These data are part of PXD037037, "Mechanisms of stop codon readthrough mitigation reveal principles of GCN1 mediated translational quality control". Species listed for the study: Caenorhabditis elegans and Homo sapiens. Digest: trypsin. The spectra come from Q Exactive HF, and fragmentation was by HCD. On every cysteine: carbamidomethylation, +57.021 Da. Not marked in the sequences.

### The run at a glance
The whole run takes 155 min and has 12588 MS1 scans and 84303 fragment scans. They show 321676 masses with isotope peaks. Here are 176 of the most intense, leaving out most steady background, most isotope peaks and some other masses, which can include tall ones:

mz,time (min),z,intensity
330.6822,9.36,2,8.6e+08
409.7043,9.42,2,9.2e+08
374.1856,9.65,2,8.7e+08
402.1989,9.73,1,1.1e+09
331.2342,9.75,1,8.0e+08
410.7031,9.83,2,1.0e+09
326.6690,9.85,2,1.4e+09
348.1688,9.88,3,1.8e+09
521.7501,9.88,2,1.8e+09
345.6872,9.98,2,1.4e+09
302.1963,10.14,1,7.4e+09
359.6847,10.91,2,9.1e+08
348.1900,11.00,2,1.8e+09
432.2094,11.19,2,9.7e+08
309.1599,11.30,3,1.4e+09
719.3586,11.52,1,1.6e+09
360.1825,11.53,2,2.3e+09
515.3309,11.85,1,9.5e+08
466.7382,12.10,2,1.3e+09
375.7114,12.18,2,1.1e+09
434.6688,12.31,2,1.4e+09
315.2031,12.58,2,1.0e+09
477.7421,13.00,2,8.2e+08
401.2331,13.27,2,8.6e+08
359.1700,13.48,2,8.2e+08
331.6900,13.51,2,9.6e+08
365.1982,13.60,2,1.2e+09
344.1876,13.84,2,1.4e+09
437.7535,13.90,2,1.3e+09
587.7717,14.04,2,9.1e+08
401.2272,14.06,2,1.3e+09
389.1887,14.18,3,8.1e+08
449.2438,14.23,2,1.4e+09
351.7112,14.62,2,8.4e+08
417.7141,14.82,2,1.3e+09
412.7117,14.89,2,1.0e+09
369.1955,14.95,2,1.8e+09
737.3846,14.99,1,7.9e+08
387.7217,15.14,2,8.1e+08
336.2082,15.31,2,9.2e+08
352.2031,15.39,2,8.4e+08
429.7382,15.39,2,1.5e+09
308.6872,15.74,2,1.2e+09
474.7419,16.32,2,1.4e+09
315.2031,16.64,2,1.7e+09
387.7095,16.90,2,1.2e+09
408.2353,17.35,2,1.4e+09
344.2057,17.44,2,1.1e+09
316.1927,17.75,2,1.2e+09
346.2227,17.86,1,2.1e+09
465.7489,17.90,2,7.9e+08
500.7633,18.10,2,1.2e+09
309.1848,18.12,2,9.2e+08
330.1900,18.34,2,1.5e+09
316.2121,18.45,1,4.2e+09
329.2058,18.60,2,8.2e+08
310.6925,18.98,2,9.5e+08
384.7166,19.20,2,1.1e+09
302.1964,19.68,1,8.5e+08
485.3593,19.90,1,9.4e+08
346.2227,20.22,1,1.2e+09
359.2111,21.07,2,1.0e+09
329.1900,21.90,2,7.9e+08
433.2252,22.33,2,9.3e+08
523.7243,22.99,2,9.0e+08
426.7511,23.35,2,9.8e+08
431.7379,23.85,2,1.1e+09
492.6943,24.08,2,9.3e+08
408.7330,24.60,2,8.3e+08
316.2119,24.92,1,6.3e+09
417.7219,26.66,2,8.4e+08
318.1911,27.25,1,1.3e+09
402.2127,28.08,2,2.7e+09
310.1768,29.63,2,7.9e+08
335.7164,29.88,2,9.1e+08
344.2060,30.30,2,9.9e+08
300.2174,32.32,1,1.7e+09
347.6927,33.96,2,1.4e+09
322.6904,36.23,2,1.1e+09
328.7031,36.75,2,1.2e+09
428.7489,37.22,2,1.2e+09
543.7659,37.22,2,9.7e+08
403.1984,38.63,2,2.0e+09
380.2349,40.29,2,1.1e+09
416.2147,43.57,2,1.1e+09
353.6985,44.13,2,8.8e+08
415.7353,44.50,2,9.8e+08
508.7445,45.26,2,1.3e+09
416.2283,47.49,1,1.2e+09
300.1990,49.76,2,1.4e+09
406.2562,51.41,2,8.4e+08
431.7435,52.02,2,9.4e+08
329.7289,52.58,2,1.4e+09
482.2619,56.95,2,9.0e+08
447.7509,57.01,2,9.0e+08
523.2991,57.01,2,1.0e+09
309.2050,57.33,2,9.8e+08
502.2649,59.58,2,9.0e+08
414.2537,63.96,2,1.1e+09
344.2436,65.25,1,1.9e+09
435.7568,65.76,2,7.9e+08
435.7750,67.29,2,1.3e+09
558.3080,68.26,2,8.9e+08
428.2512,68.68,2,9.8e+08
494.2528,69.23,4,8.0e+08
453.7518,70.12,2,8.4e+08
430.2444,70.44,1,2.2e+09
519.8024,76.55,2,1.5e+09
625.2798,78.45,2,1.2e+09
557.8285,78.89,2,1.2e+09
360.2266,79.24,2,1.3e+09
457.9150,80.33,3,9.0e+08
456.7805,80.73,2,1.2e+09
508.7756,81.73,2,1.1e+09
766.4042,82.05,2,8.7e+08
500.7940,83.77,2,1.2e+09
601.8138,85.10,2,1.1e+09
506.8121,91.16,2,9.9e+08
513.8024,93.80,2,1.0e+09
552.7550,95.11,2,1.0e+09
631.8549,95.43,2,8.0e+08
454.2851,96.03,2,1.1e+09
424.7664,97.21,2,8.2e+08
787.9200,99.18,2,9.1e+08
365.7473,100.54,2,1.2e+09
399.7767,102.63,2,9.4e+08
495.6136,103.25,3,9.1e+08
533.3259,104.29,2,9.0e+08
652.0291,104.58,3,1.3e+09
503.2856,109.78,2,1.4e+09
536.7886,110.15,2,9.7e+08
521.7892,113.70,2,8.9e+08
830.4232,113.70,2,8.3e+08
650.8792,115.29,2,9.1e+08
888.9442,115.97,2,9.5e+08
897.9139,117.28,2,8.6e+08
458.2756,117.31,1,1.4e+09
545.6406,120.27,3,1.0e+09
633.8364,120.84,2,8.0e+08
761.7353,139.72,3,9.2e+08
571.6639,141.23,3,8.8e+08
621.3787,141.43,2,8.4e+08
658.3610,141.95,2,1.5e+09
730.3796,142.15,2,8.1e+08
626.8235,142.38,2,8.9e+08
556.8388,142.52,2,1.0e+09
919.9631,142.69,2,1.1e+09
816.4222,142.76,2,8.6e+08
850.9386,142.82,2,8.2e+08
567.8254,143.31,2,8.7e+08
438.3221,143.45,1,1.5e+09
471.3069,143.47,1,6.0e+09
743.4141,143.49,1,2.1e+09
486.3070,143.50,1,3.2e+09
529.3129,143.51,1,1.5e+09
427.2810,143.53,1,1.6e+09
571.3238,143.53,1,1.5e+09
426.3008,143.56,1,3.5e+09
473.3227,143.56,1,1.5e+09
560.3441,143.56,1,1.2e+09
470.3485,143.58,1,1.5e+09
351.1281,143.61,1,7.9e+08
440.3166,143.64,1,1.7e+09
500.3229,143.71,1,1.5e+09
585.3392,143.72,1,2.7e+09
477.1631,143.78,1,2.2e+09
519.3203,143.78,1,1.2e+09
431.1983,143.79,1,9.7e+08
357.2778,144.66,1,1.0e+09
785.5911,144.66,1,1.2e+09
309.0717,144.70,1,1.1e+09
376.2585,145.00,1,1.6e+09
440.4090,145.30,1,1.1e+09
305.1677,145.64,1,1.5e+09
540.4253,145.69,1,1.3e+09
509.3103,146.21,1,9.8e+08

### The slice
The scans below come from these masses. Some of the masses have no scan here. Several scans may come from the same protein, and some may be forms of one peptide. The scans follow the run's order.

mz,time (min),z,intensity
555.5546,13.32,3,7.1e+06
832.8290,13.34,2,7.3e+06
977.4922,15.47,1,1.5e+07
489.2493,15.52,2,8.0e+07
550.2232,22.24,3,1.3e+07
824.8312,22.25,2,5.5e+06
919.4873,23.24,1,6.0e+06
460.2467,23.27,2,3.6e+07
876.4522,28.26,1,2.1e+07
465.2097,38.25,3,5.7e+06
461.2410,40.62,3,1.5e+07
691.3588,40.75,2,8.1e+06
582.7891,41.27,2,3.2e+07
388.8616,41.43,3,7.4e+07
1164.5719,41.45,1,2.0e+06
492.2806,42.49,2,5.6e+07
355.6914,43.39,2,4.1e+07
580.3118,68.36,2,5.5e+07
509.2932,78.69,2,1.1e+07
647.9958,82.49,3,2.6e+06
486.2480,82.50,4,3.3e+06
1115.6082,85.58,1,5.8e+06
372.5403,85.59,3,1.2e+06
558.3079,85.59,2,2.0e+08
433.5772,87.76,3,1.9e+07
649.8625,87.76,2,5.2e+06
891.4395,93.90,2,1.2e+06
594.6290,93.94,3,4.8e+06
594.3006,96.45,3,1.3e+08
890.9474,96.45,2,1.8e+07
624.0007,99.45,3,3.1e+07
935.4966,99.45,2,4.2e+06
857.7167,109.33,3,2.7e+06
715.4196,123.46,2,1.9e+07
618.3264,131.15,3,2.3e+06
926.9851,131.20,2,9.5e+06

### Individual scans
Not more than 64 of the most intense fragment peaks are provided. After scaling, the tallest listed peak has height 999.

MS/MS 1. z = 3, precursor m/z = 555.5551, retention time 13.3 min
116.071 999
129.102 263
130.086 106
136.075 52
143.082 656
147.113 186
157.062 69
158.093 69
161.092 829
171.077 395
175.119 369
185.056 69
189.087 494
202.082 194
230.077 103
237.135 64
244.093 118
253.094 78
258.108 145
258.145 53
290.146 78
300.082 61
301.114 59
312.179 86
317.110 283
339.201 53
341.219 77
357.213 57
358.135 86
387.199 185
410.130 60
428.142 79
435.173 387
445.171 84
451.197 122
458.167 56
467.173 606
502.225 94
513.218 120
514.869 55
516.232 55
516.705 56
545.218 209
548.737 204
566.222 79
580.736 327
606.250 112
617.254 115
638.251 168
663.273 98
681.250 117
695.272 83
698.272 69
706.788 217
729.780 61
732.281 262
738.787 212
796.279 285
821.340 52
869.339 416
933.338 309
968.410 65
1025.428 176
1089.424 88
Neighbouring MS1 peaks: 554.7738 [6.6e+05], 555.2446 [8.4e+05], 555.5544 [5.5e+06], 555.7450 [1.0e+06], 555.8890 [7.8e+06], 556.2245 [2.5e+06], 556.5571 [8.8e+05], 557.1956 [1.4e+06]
Proposed sequence: STSNDAGVHDDDM[+15.9949]ER
Est. probability: 99%
Protein: p-GlycoProtein related (pgp-6, Q22656)
Peak assignments:
158.093: y(1)-NH3
161.092: a(2)
171.077: b(2)-H2O
175.119: y(1)
189.087: b(2)
202.082: int. SN
230.077: int. ND
237.135: int. VH
244.093: int. DAG
253.094: int. HD
258.108: b(3)-H2O
301.114: int. NDA
317.110: int. SND
358.135: int. NDAG
387.199: y(3)-CH4SO
435.173: y(7)-CH4SO++
451.197: y(3)
458.167: y(7)-H2O++
467.173: y(7)++
502.225: y(4)-CH4SO
513.218: y(9)-CH4SO++
516.705: y(8)++
545.218: y(9)++
548.737: y(10)-CH4SO++
566.222: y(4)
580.736: y(10)++
606.250: y(11)-CH4SO++
617.254: y(5)-CH4SO
638.251: y(11)++
663.273: y(12)-CH4SO++
681.250: y(5)
695.272: y(12)++
706.788: y(13)-CH4SO++
729.780: y(13)-H2O++
732.281: y(6)-CH4SO
738.787: y(13)++
796.279: y(6)
869.339: y(7)-CH4SO
933.338: y(7)
968.410: y(8)-CH4SO
1025.428: y(9)-CH4SO
1089.424: y(9)

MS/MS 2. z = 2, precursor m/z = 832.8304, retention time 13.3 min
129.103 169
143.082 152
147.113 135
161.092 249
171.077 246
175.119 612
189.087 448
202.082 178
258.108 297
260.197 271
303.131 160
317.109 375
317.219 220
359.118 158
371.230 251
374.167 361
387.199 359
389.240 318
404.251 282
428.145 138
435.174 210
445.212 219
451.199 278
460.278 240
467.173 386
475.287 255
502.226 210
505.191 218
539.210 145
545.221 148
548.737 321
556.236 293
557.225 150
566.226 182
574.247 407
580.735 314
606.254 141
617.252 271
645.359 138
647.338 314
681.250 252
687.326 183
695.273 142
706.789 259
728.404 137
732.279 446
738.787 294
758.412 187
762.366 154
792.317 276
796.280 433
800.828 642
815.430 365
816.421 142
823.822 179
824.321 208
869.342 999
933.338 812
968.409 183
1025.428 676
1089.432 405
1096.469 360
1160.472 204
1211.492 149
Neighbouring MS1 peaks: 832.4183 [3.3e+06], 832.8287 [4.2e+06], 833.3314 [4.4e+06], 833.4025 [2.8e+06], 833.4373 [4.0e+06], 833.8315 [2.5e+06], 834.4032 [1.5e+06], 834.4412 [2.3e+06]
Same neutral mass as scan 1, in a different charge state and at about the same time. The peaks in common include scan 1's y(6), y(7), y(7)++, y(9), y(9)++, y(10)++, y(12)++ and y(13)++.
Proposed sequence: STSNDAGVHDDDM[+15.9949]ER
Est. probability: 99%
Protein: p-GlycoProtein related (pgp-6, Q22656)
Peak assignments:
161.092: a(2)
171.077: b(2)-H2O
175.119: y(1)
189.087: b(2)
258.108: b(3)-H2O
303.131: int. TSN
317.109: int. SND
387.199: y(3)-CH4SO
435.174: y(7)-CH4SO++
451.199: y(3)
467.173: y(7)++
502.226: y(4)-CH4SO
505.191: b(5)
545.221: y(9)++
548.737: y(10)-CH4SO++
566.226: y(4)
580.735: y(10)++
617.252: y(5)-CH4SO
681.250: y(5)
695.273: y(12)++
706.789: y(13)-CH4SO++
732.279: y(6)-CH4SO
738.787: y(13)++
796.280: y(6)
800.828: p-CH4SO++
823.822: p-H2O++
824.321: p-NH3++
869.342: y(7)-CH4SO
933.338: y(7)
968.409: y(8)-CH4SO
1025.428: y(9)-CH4SO
1089.432: y(9)
1096.469: y(10)-CH4SO
1160.472: y(10)
1211.492: y(11)-CH4SO

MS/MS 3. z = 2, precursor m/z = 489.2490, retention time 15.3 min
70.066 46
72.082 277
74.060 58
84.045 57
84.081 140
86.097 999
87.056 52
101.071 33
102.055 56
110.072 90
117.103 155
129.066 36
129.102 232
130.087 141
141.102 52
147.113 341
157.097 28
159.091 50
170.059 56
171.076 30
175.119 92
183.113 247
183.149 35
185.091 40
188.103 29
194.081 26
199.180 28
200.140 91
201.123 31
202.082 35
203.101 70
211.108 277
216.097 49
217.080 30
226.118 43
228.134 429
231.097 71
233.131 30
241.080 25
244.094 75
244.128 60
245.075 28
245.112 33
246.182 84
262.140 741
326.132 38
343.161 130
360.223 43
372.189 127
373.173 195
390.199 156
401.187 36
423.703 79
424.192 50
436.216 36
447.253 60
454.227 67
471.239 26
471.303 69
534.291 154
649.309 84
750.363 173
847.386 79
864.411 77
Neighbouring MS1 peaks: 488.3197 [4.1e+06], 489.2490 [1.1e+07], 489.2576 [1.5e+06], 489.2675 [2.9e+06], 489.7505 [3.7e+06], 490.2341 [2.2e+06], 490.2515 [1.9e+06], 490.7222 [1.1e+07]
Proposed sequence: LNTDSSNVK
Est. probability: 99%
Protein: p-GlycoProtein related (pgp-6, Q22656)
Peak assignments:
72.082: immonium V
74.060: immonium T
84.081: immonium K-NH3
86.097: immonium L/I
87.056: immonium N
129.102: y(1)-H2O
130.087: y(1)-NH3
147.113: y(1)
188.103: int. NT-CO
200.140: a(2)
202.082: int. SN
211.108: b(2)-NH3
216.097: int. NT
217.080: int. TD
228.134: b(2)
246.182: y(2)
360.223: y(3)
423.703: y(8)-H2O++
424.192: y(8)-NH3++
447.253: y(4)
534.291: y(5)
649.309: y(6)
750.363: y(7)
847.386: y(8)-NH3
864.411: y(8)

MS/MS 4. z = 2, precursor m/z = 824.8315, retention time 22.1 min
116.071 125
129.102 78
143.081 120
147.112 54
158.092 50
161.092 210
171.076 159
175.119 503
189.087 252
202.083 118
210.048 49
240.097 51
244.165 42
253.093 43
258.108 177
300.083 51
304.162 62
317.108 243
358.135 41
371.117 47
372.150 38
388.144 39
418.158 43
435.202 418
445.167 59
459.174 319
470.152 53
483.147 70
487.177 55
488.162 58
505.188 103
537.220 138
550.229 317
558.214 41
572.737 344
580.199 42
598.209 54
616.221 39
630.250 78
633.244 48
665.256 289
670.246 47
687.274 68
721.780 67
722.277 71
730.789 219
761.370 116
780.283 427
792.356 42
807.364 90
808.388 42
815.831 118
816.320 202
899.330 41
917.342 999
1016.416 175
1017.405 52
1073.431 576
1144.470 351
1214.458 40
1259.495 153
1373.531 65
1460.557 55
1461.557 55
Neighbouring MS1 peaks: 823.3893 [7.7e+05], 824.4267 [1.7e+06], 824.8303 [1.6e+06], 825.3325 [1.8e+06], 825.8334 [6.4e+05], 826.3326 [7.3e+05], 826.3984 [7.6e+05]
Against scan 1, this peptide measures about 16.00 Da lighter. Recurring here: scan 1's b(2) and y(1). Shifted by that mass: that scan's y(3) to 435.202, y(4) to 550.229, y(5) to 665.256, y(6) to 780.283, y(7) to 917.342.
Proposed sequence: STSNDAGVHDDDMER
Est. probability: 99%
Protein: p-GlycoProtein related (pgp-6, Q22656)
Peak assignments:
158.092: y(1)-NH3
161.092: a(2)
171.076: b(2)-H2O
175.119: y(1)
189.087: b(2)
202.083: int. SN
253.093: int. HD
258.108: b(3)-H2O
304.162: y(2)
317.108: int. SND
358.135: int. NDAG
372.150: b(4)-H2O
388.144: int. SNDA
418.158: int. TSND
435.202: y(3)
459.174: y(7)++
483.147: int. HDDD
487.177: b(5)-H2O
488.162: b(5)-NH3
505.188: b(5)
537.220: y(9)++
550.229: y(4)
558.214: b(6)-H2O
572.737: y(10)++
616.221: b(7)-NH3
630.250: y(11)++
633.244: b(7)
665.256: y(5)
687.274: y(12)++
721.780: y(13)-H2O++
722.277: y(13)-NH3++
730.789: y(13)++
780.283: y(6)
815.831: p-H2O++
816.320: p-NH3++
899.330: y(7)-H2O
917.342: y(7)
1016.416: y(8)
1073.431: y(9)
1144.470: y(10)
1214.458: b(12)
1259.495: y(11)
1373.531: y(12)

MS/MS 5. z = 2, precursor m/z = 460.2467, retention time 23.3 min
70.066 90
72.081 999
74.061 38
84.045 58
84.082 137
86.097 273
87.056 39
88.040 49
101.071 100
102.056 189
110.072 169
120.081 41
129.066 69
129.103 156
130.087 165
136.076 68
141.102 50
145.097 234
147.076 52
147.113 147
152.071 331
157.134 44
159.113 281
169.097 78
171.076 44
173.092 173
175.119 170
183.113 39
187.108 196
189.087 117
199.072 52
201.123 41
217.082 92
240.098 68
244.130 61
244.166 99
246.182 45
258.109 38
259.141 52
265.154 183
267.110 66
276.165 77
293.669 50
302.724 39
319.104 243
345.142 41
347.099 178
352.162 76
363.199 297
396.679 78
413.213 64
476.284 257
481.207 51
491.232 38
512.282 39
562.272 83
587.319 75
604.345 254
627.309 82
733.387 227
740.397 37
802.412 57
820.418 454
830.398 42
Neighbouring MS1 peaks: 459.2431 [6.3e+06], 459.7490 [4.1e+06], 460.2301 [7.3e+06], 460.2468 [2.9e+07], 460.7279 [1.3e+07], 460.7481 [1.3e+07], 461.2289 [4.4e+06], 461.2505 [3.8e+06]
Proposed sequence: VSEQLSTR
Est. probability: 99%
Protein: p-GlycoProtein related (pgp-6, Q22656)
Peak assignments:
72.081: immonium V
74.061: immonium T
84.045: immonium E-H2O
86.097: immonium L/I
101.071: immonium Q
102.056: immonium E
159.113: a(2)
169.097: b(2)-H2O
171.076: int. ST-H2O
175.119: y(1)
183.113: int. LS-H2O
187.108: b(2)
189.087: int. ST
199.072: int. SE-H2O
201.123: int. LS
217.082: int. SE
240.098: int. EQ-H2O
258.109: int. EQ
259.141: y(2)-NH3
276.165: y(2)
293.669: y(5)-H2O++
345.142: int. SEQ
363.199: y(3)
476.284: y(4)
587.319: y(5)-NH3
604.345: y(5)
733.387: y(6)
802.412: y(7)-H2O
820.418: y(7)

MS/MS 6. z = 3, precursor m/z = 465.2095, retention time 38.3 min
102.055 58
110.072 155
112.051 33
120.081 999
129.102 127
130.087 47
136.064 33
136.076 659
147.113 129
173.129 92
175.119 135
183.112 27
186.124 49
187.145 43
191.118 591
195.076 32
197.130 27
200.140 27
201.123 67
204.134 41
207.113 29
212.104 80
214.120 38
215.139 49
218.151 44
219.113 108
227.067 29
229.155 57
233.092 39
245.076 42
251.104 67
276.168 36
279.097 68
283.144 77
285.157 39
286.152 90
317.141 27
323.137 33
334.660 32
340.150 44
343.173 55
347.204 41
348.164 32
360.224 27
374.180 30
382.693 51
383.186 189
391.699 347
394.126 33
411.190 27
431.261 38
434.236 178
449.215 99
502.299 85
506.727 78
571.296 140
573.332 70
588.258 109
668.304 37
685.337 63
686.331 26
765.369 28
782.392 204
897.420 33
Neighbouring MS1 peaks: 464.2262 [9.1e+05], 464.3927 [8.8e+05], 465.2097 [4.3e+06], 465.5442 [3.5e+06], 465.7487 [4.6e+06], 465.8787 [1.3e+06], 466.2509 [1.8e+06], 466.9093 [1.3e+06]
Proposed sequence: AFYDDPNHSATR
Est. probability: 99%
Protein: p-GlycoProtein related (pgp-6, Q22656)
Peak assignments:
110.072: immonium H
120.081: immonium F
136.076: immonium Y
175.119: y(1)
191.118: a(2)
212.104: int. PN
219.113: b(2)
251.104: int. YD-CO
276.168: y(2)
279.097: int. YD
286.152: y(5)++
334.660: y(6)-NH3++
343.173: y(6)++
347.204: y(3)
382.693: y(7)-H2O++
383.186: y(7)-NH3++
391.699: y(7)++
394.126: int. YDD
434.236: y(4)
449.215: y(8)++
506.727: y(9)++
571.296: y(5)
588.258: y(10)++
685.337: y(6)
765.369: y(7)-NH3
782.392: y(7)
897.420: y(8)

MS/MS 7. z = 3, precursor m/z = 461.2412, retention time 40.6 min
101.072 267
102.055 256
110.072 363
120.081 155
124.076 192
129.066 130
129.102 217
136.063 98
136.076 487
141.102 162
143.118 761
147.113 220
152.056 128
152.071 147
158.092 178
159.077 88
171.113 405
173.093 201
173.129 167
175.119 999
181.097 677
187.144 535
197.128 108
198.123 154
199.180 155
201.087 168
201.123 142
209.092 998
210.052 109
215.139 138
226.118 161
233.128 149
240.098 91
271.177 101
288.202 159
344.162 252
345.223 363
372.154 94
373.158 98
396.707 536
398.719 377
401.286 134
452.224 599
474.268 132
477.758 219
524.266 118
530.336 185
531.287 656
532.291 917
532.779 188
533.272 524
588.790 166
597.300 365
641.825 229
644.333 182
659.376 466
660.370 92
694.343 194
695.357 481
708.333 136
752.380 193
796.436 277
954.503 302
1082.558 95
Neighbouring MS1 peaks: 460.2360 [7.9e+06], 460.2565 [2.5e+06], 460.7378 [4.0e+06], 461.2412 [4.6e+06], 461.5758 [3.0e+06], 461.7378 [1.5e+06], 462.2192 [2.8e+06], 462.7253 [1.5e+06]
Proposed sequence: VAEQGTHEELLR
Est. probability: 99%
Protein: p-GlycoProtein related (pgp-6, Q22656)
Peak assignments:
101.072: immonium Q
102.055: immonium E
110.072: immonium H
143.118: a(2)
158.092: y(1)-NH3
171.113: b(2)
175.119: y(1)
271.177: y(2)-NH3
288.202: y(2)
398.719: y(6)++
401.286: y(3)
477.758: y(8)++
530.336: y(4)
532.779: y(9)-H2O++
533.272: y(9)-NH3++
597.300: y(10)-H2O++
641.825: y(11)++
659.376: y(5)
796.436: y(6)
954.503: y(8)
1082.558: y(9)

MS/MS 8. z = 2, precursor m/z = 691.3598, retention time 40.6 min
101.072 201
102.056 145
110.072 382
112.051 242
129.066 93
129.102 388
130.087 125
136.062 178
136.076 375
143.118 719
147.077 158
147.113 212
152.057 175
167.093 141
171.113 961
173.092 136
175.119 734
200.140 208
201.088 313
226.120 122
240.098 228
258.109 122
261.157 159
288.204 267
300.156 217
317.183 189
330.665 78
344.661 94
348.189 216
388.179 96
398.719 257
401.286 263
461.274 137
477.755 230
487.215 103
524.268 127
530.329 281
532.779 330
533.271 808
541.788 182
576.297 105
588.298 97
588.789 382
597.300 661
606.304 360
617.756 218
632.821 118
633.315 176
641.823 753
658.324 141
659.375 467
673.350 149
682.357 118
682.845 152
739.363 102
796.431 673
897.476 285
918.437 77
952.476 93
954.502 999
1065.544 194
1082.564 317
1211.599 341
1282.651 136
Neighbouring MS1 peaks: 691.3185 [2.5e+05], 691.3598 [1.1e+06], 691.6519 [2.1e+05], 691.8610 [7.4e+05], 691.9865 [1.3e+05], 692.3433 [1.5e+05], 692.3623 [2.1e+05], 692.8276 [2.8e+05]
The same neutral mass as scan 7, in a different charge state and at about the same time. The peaks in common include scan 7's y(4), y(5), y(6), y(6)++, y(8), y(8)++, y(9) and y(11)++.
Proposed sequence: VAEQGTHEELLR
Est. probability: 99%
Protein: p-GlycoProtein related (pgp-6, Q22656)
Peak assignments:
101.072: immonium Q
102.056: immonium E
110.072: immonium H
143.118: a(2)
171.113: b(2)
173.092: int. AE-CO
175.119: y(1)
201.088: int. AE
240.098: int. EQ-H2O
258.109: int. EQ
288.204: y(2)
300.156: b(3)
398.719: y(6)++
401.286: y(3)
477.755: y(8)++
530.329: y(4)
532.779: y(9)-H2O++
533.271: y(9)-NH3++
541.788: y(9)++
597.300: y(10)-H2O++
606.304: y(10)++
632.821: y(11)-H2O++
633.315: y(11)-NH3++
641.823: y(11)++
659.375: y(5)
682.357: p-H2O++
682.845: p-NH3++
796.431: y(6)
897.476: y(7)
954.502: y(8)
1065.544: y(9)-NH3
1082.564: y(9)
1211.599: y(10)
1282.651: y(11)

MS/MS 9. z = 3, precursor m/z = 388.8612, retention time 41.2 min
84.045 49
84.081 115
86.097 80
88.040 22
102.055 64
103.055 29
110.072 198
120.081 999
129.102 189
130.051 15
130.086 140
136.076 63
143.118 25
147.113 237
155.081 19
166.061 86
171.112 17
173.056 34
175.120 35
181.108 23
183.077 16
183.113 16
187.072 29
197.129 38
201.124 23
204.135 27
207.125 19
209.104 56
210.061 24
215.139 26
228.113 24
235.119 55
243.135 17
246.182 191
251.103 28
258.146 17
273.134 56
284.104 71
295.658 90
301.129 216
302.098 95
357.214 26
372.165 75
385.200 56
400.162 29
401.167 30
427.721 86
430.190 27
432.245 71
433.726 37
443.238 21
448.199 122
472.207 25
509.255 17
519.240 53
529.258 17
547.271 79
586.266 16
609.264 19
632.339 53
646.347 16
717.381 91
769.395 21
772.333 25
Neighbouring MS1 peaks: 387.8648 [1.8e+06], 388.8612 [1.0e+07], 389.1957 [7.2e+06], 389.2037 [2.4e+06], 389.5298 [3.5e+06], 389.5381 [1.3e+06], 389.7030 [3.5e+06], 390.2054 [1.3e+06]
Proposed sequence: FYHAVDGEVK
Est. probability: 99%
Protein: p-GlycoProtein related (pgp-6, Q22656)
Peak assignments:
84.045: immonium E-H2O
84.081: immonium K-NH3
88.040: immonium D
102.055: immonium E
110.072: immonium H
120.081: immonium F
129.102: y(1)-H2O
130.086: y(1)-NH3
136.076: immonium Y
143.118: int. AV-CO
147.113: y(1)
171.112: int. AV
173.056: int. DG
181.108: int. HA-CO
187.072: int. GE
209.104: int. HA
246.182: y(2)
273.134: int. YH-CO
301.129: int. YH
302.098: int. DGE
357.214: y(3)-H2O
372.165: int. YHA
401.167: int. VDGE
427.721: y(8)++
430.190: b(3)-H2O
432.245: y(4)
448.199: b(3)
509.255: y(9)++
519.240: b(4)
529.258: y(5)-H2O
547.271: y(5)
646.347: y(6)
717.381: y(7)
772.333: b(7)-H2O

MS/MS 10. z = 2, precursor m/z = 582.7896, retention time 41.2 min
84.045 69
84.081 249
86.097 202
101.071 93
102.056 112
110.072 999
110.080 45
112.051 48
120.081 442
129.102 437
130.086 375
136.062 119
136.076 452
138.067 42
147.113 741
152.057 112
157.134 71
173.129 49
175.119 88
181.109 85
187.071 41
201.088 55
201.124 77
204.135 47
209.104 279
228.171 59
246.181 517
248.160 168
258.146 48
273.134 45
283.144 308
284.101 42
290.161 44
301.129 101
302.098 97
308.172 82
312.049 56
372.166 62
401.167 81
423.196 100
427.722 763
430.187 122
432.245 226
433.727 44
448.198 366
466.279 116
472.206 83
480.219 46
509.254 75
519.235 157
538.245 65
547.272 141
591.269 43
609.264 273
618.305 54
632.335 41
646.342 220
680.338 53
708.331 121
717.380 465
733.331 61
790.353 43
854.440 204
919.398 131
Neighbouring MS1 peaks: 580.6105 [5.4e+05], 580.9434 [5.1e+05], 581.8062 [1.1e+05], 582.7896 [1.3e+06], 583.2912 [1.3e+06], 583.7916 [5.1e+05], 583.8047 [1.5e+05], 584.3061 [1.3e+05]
Same neutral mass as scan 9, in a different charge state and at about the same time. The peaks in common include that scan's y(1), y(2), y(4), y(5), y(6), y(7), y(8)++ and y(9)++.
Proposed sequence: FYHAVDGEVK
Est. probability: 99%
Protein: p-GlycoProtein related (pgp-6, Q22656)
Peak assignments:
84.045: immonium E-H2O
84.081: immonium K-NH3
102.056: immonium E
110.072: immonium H
120.081: immonium F
129.102: y(1)-H2O
130.086: y(1)-NH3
136.076: immonium Y
147.113: y(1)
181.109: int. HA-CO
187.071: int. GE
209.104: int. HA
228.171: y(2)-H2O
246.181: y(2)
273.134: int. YH-CO
283.144: a(2)
301.129: int. YH
302.098: int. DGE
308.172: int. HAV
372.166: int. YHA
401.167: int. VDGE
423.196: int. HAVD
427.722: y(8)++
430.187: b(3)-H2O
432.245: y(4)
448.198: b(3)
509.254: y(9)++
519.235: b(4)
547.272: y(5)
618.305: b(5)
646.342: y(6)
717.380: y(7)
733.331: b(6)
790.353: b(7)
854.440: y(8)
919.398: b(8)

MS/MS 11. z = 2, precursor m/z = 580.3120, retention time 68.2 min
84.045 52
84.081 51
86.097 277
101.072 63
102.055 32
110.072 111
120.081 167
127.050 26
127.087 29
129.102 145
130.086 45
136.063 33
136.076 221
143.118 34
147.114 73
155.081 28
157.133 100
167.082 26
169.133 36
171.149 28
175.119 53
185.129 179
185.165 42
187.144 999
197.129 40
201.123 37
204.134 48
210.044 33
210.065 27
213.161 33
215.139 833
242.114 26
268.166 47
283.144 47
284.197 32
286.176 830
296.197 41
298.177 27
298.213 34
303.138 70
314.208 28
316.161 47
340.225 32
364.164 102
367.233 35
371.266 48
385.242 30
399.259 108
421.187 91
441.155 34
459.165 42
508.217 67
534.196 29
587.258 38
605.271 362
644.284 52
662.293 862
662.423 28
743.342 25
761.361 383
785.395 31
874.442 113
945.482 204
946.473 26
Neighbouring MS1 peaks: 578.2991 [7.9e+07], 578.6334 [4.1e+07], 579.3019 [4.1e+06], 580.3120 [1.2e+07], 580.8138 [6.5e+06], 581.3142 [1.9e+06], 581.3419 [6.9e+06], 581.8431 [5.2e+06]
Proposed sequence: TLALVGPSGCGK
Est. probability: 99%
Protein: p-GlycoProtein related (pgp-6, Q22656)
Peak assignments:
84.081: immonium K-NH3
86.097: immonium L/I
127.087: int. GP-CO
129.102: y(1)-H2O
130.086: y(1)-NH3
147.114: y(1)
155.081: int. GP
157.133: int. LA-CO
185.129: int. LA
185.165: int. LV-CO
187.144: a(2)
197.129: b(2)-H2O
204.134: y(2)
213.161: int. LV
215.139: b(2)
242.114: int. GPS
268.166: b(3)-H2O
284.197: int. ALV
286.176: b(3)
298.213: int. LAL
303.138: y(6)++
364.164: y(3)
367.233: int. LVGP
371.266: a(4)
399.259: b(4)
421.187: y(4)
459.165: int. PSGCG
508.217: y(5)
587.258: y(6)-H2O
605.271: y(6)
644.284: y(7)-H2O
662.293: y(7)
761.361: y(8)
874.442: y(9)
945.482: y(10)

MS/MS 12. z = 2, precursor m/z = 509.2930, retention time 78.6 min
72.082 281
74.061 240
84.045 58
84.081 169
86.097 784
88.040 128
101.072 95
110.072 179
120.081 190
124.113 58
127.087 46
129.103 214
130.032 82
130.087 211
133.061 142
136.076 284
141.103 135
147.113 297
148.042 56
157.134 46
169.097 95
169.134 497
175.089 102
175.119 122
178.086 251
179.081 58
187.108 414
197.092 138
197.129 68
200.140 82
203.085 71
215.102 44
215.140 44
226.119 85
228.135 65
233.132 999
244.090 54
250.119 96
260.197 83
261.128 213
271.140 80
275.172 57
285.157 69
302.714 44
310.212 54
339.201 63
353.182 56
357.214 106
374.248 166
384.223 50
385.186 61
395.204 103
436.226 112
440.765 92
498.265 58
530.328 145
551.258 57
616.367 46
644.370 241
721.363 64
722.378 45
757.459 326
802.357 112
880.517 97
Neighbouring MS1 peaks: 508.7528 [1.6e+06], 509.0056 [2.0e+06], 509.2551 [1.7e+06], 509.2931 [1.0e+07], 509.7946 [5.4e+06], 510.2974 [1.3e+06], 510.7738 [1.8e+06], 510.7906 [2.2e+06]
Proposed sequence: M[+15.9949]ILNGVNLK
Est. probability: 99%
Protein: p-GlycoProtein related (pgp-6, Q22656)
Peak assignments:
72.082: immonium V
84.081: immonium K-NH3
86.097: immonium L/I
129.103: y(1)-H2O
130.087: y(1)-NH3
147.113: y(1)
197.129: b(2)-CH4SO
233.132: a(2)
260.197: y(2)
261.128: b(2)
271.140: int. NGV
285.157: int. LNG
310.212: b(3)-CH4SO
357.214: y(3)-NH3
384.223: int. LNGV
385.186: int. NGVN
530.328: y(5)
644.370: y(6)
757.459: y(7)

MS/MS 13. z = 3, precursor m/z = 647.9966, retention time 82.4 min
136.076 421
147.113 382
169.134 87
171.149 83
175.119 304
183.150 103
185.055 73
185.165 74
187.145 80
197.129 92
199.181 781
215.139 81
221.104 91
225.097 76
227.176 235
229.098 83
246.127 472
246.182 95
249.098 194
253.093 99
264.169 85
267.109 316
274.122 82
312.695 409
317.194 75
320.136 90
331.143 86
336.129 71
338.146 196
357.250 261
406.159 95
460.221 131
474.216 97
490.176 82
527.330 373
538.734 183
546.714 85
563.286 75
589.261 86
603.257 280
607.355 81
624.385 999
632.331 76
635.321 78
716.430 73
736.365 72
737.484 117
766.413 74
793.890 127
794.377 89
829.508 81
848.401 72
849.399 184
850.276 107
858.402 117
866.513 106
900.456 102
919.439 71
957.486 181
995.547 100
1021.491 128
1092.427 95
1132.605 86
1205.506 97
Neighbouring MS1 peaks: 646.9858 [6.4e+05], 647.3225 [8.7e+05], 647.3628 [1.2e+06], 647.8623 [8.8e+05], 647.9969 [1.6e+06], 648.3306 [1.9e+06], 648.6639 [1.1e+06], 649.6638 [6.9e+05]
Proposed sequence: LLESHDDHEELPPLAAR
Est. probability: 99%
Protein: p-GlycoProtein related (pgp-6, Q22656)
Peak assignments:
175.119: y(1)
199.181: a(2)
225.097: int. SH
227.176: b(2)
249.098: int. HE-H2O
253.093: int. HD
264.169: y(5)++
267.109: int. HE
312.695: y(6)++
317.194: y(3)
474.216: b(8)++
527.330: y(5)
538.734: b(9)++
603.257: b(10)++
607.355: y(6)-NH3
624.385: y(6)
793.890: y(14)++
849.399: y(15)-H2O++
858.402: y(15)++
866.513: y(8)
995.547: y(9)
1132.605: y(10)
1205.506: b(10)

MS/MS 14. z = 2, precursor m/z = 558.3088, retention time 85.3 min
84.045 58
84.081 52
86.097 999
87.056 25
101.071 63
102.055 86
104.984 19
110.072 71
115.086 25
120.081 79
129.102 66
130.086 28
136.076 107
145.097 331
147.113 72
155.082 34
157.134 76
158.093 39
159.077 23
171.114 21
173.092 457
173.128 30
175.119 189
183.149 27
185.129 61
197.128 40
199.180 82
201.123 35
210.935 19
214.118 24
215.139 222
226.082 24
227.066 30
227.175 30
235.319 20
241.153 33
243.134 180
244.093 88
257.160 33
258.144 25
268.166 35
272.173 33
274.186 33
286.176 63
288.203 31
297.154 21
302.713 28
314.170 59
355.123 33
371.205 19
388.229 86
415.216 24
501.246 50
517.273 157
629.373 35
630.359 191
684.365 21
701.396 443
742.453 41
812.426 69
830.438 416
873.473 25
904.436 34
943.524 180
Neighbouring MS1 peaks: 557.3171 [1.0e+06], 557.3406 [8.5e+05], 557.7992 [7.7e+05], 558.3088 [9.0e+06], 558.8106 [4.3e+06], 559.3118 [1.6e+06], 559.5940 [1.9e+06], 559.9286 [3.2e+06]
Proposed sequence: TAIEALENVR
Est. probability: 99%
Protein: p-GlycoProtein related (pgp-6, Q22656)
Peak assignments:
84.045: immonium E-H2O
86.097: immonium L/I
87.056: immonium N
102.055: immonium E
145.097: a(2)
155.082: b(2)-H2O
157.134: int. AI-CO
158.093: y(1)-NH3
173.092: b(2)
175.119: y(1)
185.129: int. AI
214.118: int. NV
215.139: int. IE-CO
226.082: int. EN-H2O
243.134: int. IE
244.093: int. EN
257.160: y(2)-NH3
268.166: b(3)-H2O
274.186: y(2)
286.176: b(3)
314.170: int. AIE
371.205: y(3)-NH3
388.229: y(3)
415.216: b(4)
517.273: y(4)
630.359: y(5)
684.365: y(6)-NH3
701.396: y(6)
812.426: y(7)-H2O
830.438: y(7)
943.524: y(8)

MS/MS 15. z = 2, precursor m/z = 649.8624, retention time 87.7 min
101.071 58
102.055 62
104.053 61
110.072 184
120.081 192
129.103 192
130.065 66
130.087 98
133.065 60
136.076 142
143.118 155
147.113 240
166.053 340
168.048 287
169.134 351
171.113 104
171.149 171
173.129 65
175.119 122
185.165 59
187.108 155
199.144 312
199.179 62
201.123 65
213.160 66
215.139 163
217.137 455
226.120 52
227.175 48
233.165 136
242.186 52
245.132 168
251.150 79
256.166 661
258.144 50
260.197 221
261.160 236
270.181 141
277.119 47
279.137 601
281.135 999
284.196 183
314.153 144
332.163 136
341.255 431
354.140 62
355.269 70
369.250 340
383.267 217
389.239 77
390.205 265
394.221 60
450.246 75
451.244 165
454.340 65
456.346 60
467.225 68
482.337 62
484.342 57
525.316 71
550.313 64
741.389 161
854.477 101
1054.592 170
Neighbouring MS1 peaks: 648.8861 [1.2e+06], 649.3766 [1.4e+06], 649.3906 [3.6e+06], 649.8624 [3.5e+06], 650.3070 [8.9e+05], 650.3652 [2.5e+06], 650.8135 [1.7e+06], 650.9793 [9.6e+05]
Proposed sequence: IMSLISEHLQK
Est. probability: 98%
Protein: p-GlycoProtein related (pgp-6, Q22656)
Peak assignments:
101.071: immonium Q
102.055: immonium E
104.053: immonium M
110.072: immonium H
129.103: y(1)-H2O
130.087: y(1)-NH3
147.113: y(1)
217.137: a(2)
245.132: b(2)
258.144: y(2)-NH3
314.153: b(3)-H2O
332.163: b(3)
525.316: y(4)
741.389: y(6)
854.477: y(7)
1054.592: y(9)

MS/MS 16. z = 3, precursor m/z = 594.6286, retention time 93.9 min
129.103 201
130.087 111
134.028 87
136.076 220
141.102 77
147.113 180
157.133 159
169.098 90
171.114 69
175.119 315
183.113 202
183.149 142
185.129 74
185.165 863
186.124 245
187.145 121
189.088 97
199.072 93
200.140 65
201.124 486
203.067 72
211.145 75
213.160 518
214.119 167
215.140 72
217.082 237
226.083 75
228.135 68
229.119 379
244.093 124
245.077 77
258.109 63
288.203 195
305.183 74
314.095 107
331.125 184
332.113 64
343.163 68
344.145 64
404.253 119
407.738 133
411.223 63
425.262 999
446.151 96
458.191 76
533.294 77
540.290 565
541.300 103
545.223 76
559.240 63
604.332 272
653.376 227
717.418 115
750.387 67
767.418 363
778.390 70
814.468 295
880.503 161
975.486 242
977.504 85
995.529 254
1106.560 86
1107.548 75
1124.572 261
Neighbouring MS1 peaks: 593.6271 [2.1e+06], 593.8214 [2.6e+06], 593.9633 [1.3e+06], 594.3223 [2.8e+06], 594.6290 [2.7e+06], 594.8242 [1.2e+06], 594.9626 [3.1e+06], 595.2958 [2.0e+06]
Proposed sequence: IDSENVEDINLN[+0.9840]HLR
Est. probability: 99%
Protein: p-GlycoProtein related (pgp-6, Q22656)
Peak assignments:
175.119: y(1)
201.124: a(2)
229.119: b(2)
288.203: y(2)
331.125: int. SEN
343.163: int. ENV
344.145: int. VED
425.262: y(3)
446.151: int. DSEN
458.191: int. NVED
540.290: y(4)
559.240: b(5)
653.376: y(5)
750.387: y(6)-NH3
767.418: y(6)
880.503: y(7)
995.529: y(8)
1106.560: y(9)-H2O
1107.548: y(9)-NH3
1124.572: y(9)

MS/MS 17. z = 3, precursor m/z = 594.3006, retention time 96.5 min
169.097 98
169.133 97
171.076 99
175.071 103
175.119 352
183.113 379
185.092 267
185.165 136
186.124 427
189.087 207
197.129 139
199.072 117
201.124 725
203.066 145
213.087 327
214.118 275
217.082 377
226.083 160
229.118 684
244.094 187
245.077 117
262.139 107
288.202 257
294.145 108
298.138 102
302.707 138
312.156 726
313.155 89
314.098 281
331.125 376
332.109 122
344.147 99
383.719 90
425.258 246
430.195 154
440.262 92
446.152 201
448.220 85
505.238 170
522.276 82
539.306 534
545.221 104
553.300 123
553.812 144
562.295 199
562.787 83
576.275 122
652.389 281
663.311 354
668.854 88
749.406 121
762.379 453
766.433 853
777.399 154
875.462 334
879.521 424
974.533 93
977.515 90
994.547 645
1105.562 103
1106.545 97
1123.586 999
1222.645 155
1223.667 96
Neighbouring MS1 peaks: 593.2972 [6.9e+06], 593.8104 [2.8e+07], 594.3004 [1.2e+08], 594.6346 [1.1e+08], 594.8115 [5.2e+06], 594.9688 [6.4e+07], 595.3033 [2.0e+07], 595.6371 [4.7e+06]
Against scan 16, the neutral mass is about 0.98 Da lighter. The peaks in common include scan 16's b(2), y(1), y(2) and y(3). Shifted by that mass: that scan's y(4) to 539.306, y(5) to 652.389, y(6) to 766.433, y(7) to 879.521, y(8) to 994.547.
Proposed sequence: IDSENVEDINLNHLR
Est. probability: 99%
Protein: p-GlycoProtein related (pgp-6, Q22656)
Peak assignments:
175.071: int. DS-CO
175.119: y(1)
186.124: int. NV-CO
189.087: int. SE-CO
199.072: int. SE-H2O
201.124: a(2)
203.066: int. DS
214.118: int. NV
217.082: int. SE
226.083: int. EN-H2O
229.118: b(2)
244.094: int. EN
245.077: int. ED
288.202: y(2)
298.138: b(3)-H2O
314.098: int. DSE-H2O
331.125: int. SEN
332.109: int. DSE
344.147: int. VED
383.719: y(6)++
425.258: y(3)
430.195: int. SENV
440.262: y(7)++
446.152: int. DSEN
522.276: y(4)-NH3
539.306: y(4)
553.300: y(9)-H2O++
562.295: y(9)++
652.389: y(5)
668.854: y(11)++
749.406: y(6)-NH3
766.433: y(6)
879.521: y(7)
977.515: y(8)-NH3
994.547: y(8)
1105.562: y(9)-H2O
1106.545: y(9)-NH3
1123.586: y(9)
1222.645: y(10)
Another precursor seems to contribute: DPVIVSAGWDK/2 at m/z 593.81, with b(2) 213.087, y(2) 262.139, b(3) 312.156, y(3) 448.220, y(4) 505.238, y(5) 576.275, y(6) 663.311, y(7) 762.379, y(8) 875.462, y(9) 974.533

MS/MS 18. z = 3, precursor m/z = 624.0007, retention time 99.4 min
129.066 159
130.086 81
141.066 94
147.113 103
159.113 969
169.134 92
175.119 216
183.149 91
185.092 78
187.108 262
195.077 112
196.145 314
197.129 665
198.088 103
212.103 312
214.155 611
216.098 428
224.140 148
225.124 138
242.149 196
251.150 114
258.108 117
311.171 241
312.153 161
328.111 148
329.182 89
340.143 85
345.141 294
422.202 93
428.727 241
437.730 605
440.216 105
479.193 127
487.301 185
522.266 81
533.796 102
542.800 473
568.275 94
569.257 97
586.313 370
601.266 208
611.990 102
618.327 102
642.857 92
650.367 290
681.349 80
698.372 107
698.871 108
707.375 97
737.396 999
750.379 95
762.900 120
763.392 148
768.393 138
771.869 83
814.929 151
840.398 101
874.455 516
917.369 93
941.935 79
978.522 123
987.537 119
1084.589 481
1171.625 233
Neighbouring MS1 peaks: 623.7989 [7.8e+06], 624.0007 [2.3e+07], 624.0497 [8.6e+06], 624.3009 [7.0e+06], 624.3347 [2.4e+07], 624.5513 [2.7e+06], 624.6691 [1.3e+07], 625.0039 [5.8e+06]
Proposed sequence: QLSQELSPLHSYAIQR
Est. probability: 99%
Protein: p-GlycoProtein related (pgp-6, Q22656)
Peak assignments:
175.119: y(1)
185.092: int. SP
198.088: int. SQ-H2O
214.155: a(2)
216.098: int. SQ
224.140: b(2)-H2O
225.124: b(2)-NH3
242.149: b(2)
251.150: int. LH
258.108: int. QE
311.171: b(3)-H2O
312.153: b(3)-NH3
329.182: b(3)
345.141: int. SQE
428.727: y(7)-H2O++
437.730: y(7)++
440.216: b(4)-NH3
487.301: y(4)
533.796: y(9)-H2O++
542.800: y(9)++
568.275: b(5)-H2O
569.257: b(5)-NH3
586.313: y(10)++
618.327: p-NH3+++
642.857: y(11)++
650.367: y(5)
681.349: b(6)-H2O
698.372: y(12)-H2O++
698.871: y(12)-NH3++
707.375: y(12)++
737.396: y(6)
762.900: y(13)-NH3++
768.393: b(7)-H2O
814.929: y(14)++
874.455: y(7)
978.522: b(9)-H2O
987.537: y(8)
1084.589: y(9)
1171.625: y(10)

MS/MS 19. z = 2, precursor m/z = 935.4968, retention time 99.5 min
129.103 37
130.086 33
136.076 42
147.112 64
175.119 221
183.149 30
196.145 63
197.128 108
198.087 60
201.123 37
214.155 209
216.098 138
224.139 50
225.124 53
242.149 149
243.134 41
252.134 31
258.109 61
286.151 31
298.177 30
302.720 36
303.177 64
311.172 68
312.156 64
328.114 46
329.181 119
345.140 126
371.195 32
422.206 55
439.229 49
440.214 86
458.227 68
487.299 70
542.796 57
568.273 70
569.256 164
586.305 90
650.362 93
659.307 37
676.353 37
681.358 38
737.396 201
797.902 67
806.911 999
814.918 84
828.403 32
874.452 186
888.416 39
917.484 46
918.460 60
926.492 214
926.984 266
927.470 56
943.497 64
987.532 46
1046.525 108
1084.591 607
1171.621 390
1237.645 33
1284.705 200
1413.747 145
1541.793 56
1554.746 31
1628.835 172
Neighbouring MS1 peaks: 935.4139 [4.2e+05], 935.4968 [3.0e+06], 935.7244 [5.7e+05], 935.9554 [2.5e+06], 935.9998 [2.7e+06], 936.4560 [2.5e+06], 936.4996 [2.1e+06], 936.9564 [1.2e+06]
The same neutral mass as scan 18, in a different charge state and at about the same time. Recurring here: that scan's y(5), y(6), y(7), y(8), y(9), y(9)++, y(10) and y(14)++.
Proposed sequence: QLSQELSPLHSYAIQR
Est. probability: 99%
Protein: p-GlycoProtein related (pgp-6, Q22656)
Peak assignments:
136.076: immonium Y
175.119: y(1)
198.087: int. SQ-H2O
201.123: int. LS
214.155: a(2)
216.098: int. SQ
224.139: b(2)-H2O
225.124: b(2)-NH3
242.149: b(2)
243.134: int. EL
258.109: int. QE
286.151: y(2)-NH3
298.177: int. LSP
303.177: y(2)
311.172: b(3)-H2O
312.156: b(3)-NH3
329.181: b(3)
345.140: int. SQE
371.195: int. QEL
439.229: b(4)-H2O
440.214: b(4)-NH3
458.227: int. LSQE
487.299: y(4)
542.796: y(9)++
568.273: b(5)-H2O
569.256: b(5)-NH3
650.362: y(5)
681.358: b(6)-H2O
737.396: y(6)
814.918: y(14)++
874.452: y(7)
926.492: p-H2O++
926.984: p-NH3++
987.532: y(8)
1084.591: y(9)
1171.621: y(10)
1284.705: y(11)
1413.747: y(12)
1541.793: y(13)
1628.835: y(14)

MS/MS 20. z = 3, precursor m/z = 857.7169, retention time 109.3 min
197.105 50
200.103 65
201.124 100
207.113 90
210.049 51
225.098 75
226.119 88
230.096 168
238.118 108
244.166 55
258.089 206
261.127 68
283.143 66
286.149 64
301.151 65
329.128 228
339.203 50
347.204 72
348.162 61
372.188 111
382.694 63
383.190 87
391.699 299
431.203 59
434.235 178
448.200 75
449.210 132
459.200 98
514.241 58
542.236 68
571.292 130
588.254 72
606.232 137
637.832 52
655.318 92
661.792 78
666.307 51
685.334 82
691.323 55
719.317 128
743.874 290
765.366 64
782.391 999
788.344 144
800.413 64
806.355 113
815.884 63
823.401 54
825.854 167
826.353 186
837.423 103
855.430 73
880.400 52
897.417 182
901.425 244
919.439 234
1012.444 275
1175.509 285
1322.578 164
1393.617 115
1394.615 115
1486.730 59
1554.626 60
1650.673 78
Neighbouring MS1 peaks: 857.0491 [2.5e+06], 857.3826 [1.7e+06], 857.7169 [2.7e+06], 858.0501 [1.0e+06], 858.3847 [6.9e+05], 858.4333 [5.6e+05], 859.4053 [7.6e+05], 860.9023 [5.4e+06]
Proposed sequence: SFSHM[+15.9949]LSLPCAFYDDPNHSATR isolated at M+2
Est. probability: 98%
Protein: p-GlycoProtein related (pgp-6, Q22656)
Peak assignments:
197.105: int. SH-CO
201.124: int. LS
207.113: a(2)
225.098: int. SH
230.096: int. PC-CO
258.089: int. PC
261.127: int. M[+15.9949]L
286.149: y(5)++
329.128: int. PCA
347.204: y(3)
382.694: y(7)-H2O++
383.190: y(7)-NH3++
391.699: y(7)++
431.203: a(4)
434.235: y(4)
449.210: y(8)++
459.200: b(4)
542.236: b(5)-CH4SO
571.292: y(5)
588.254: y(10)++
606.232: b(5)
655.318: b(6)-CH4SO
661.792: y(11)++
685.334: y(6)
691.323: a(6)
719.317: b(6)
765.366: y(7)-NH3
782.391: y(7)
788.344: b(7)-H2O
806.355: b(7)
825.854: y(14)++
826.353: y(14)++ isotope
855.430: b(8)-CH4SO
880.400: y(8)-NH3
897.417: y(8)
901.425: b(8)-H2O
919.439: b(8)
1012.444: y(9)
1175.509: y(10)
1322.578: y(11)
1393.617: y(12)
1394.615: b(12)
1650.673: y(14)

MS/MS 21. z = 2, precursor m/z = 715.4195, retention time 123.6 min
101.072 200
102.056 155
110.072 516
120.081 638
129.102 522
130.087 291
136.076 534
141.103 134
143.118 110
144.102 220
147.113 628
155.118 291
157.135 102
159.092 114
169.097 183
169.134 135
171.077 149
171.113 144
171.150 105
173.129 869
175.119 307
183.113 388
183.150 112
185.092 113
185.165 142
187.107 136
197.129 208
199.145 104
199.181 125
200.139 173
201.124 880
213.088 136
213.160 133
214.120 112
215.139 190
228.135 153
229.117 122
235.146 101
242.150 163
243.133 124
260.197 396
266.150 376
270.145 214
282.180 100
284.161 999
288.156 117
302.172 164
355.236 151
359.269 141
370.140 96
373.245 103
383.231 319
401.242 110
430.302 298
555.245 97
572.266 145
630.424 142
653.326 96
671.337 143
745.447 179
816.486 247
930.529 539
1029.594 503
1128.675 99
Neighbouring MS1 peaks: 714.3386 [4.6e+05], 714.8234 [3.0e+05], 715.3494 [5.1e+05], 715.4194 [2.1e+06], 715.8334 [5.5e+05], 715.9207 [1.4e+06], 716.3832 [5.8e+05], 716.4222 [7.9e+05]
Proposed sequence: LSTVVNADSIAVLK
Est. probability: 99%
Protein: p-GlycoProtein related (pgp-6, Q22656)
Peak assignments:
129.102: y(1)-H2O
130.087: y(1)-NH3
143.118: int. AV-CO
147.113: y(1)
171.113: int. AV
171.150: int. VV-CO
173.129: a(2)
183.113: b(2)-H2O
185.165: int. VL-CO
199.145: int. VV
201.124: b(2)
213.160: int. VL
214.120: int. VN
260.197: y(2)
270.145: int. STV-H2O
284.161: b(3)-H2O
288.156: int. STV
302.172: b(3)
359.269: y(3)
373.245: a(4)
383.231: b(4)-H2O
401.242: b(4)
430.302: y(4)
630.424: y(6)
745.447: y(7)
816.486: y(8)
930.529: y(9)
1029.594: y(10)
1128.675: y(11)

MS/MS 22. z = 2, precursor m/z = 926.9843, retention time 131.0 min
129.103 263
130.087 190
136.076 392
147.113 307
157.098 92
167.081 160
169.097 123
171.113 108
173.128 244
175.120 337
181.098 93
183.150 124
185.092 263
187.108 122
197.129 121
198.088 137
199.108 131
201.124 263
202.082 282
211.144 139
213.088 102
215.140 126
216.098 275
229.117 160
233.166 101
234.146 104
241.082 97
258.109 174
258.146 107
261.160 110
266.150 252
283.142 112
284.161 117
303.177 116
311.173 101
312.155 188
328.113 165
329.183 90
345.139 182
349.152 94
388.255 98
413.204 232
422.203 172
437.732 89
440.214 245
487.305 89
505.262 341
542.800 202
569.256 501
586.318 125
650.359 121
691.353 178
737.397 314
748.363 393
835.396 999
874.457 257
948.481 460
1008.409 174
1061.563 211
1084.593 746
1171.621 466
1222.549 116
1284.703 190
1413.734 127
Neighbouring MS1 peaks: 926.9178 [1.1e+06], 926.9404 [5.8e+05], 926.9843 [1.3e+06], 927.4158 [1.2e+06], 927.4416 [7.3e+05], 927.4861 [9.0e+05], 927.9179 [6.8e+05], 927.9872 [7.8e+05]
Compared with scan 19, this peptide measures about 17.03 Da lighter. The peaks in common include that scan's y(5), y(6), y(7), y(9), y(9)++, y(10), y(11) and y(12). Shifted by that mass: that scan's b(3) to 312.155.
Proposed sequence: [-17.0265]-QLSQELSPLHSYAIQR
Est. probability: 99%
Protein: p-GlycoProtein related (pgp-6, Q22656)
Peak assignments:
136.076: immonium Y
175.120: y(1)
197.129: a(2)
284.161: a(3)
303.177: y(2)
311.173: int. LSQ-H2O
312.155: b(3)
329.183: int. LSQ
345.139: int. SQE
422.203: b(4)-H2O
440.214: b(4)
487.305: y(4)
542.800: y(9)++
569.256: b(5)
586.318: y(10)++
650.359: y(5)
737.397: y(6)
874.457: y(7)
1084.593: y(9)
1171.621: y(10)
1284.703: y(11)
1413.734: y(12)

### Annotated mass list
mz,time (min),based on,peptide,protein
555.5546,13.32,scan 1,STSNDAGVHDDDM[+15.9949]ER,pgp-6
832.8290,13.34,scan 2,STSNDAGVHDDDM[+15.9949]ER,pgp-6
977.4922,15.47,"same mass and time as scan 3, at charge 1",LNTDSSNVK,pgp-6
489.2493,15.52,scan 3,LNTDSSNVK,pgp-6
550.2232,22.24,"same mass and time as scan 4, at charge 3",STSNDAGVHDDDMER,pgp-6
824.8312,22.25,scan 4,STSNDAGVHDDDMER,pgp-6
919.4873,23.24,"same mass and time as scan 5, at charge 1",VSEQLSTR,pgp-6
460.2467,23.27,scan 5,VSEQLSTR,pgp-6
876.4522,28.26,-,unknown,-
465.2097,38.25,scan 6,AFYDDPNHSATR,pgp-6
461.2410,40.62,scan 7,VAEQGTHEELLR,pgp-6
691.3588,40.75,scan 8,VAEQGTHEELLR,pgp-6
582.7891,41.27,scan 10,FYHAVDGEVK,pgp-6
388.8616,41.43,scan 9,FYHAVDGEVK,pgp-6
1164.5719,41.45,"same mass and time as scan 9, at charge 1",FYHAVDGEVK,pgp-6
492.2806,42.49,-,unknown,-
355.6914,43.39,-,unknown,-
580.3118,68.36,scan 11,TLALVGPSGCGK,pgp-6
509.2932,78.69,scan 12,M[+15.9949]ILNGVNLK,pgp-6
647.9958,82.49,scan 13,LLESHDDHEELPPLAAR,pgp-6
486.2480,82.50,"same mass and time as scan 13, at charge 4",LLESHDDHEELPPLAAR,pgp-6
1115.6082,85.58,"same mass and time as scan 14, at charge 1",TAIEALENVR,pgp-6
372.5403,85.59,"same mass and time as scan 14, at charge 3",TAIEALENVR,pgp-6
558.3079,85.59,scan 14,TAIEALENVR,pgp-6
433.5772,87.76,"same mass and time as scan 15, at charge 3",IMSLISEHLQK,pgp-6
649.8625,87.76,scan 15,IMSLISEHLQK,pgp-6
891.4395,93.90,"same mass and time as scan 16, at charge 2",IDSENVEDINLN[+0.9840]HLR,pgp-6
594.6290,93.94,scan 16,IDSENVEDINLN[+0.9840]HLR,pgp-6
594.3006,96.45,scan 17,IDSENVEDINLNHLR,pgp-6
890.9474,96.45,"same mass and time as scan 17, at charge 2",IDSENVEDINLNHLR,pgp-6
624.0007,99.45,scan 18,QLSQELSPLHSYAIQR,pgp-6
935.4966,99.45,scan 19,QLSQELSPLHSYAIQR,pgp-6
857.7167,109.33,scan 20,SFSHM[+15.9949]LSLPCAFYDDPNHSATR isolated at M+2,pgp-6
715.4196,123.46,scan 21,LSTVVNADSIAVLK,pgp-6
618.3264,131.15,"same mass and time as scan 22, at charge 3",[-17.0265]-QLSQELSPLHSYAIQR,pgp-6
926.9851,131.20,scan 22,[-17.0265]-QLSQELSPLHSYAIQR,pgp-6

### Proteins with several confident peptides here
- Scans 1, 2, 3, 4, 5, 6, 7, 8, 9, 10, 11, 12, 13, 14, 15, 16, 17, 18, 19, 20, 21 and 22: 15 peptides of p-GlycoProtein related (pgp-6, Q22656). These scans cover residues 619-666, 762-769, 774-795, 800-808, 878-887, 898-908, 1032-1040, 1046-1057, 1067-1091, 1214-1227 and 1231-1242 of its 1263 residues.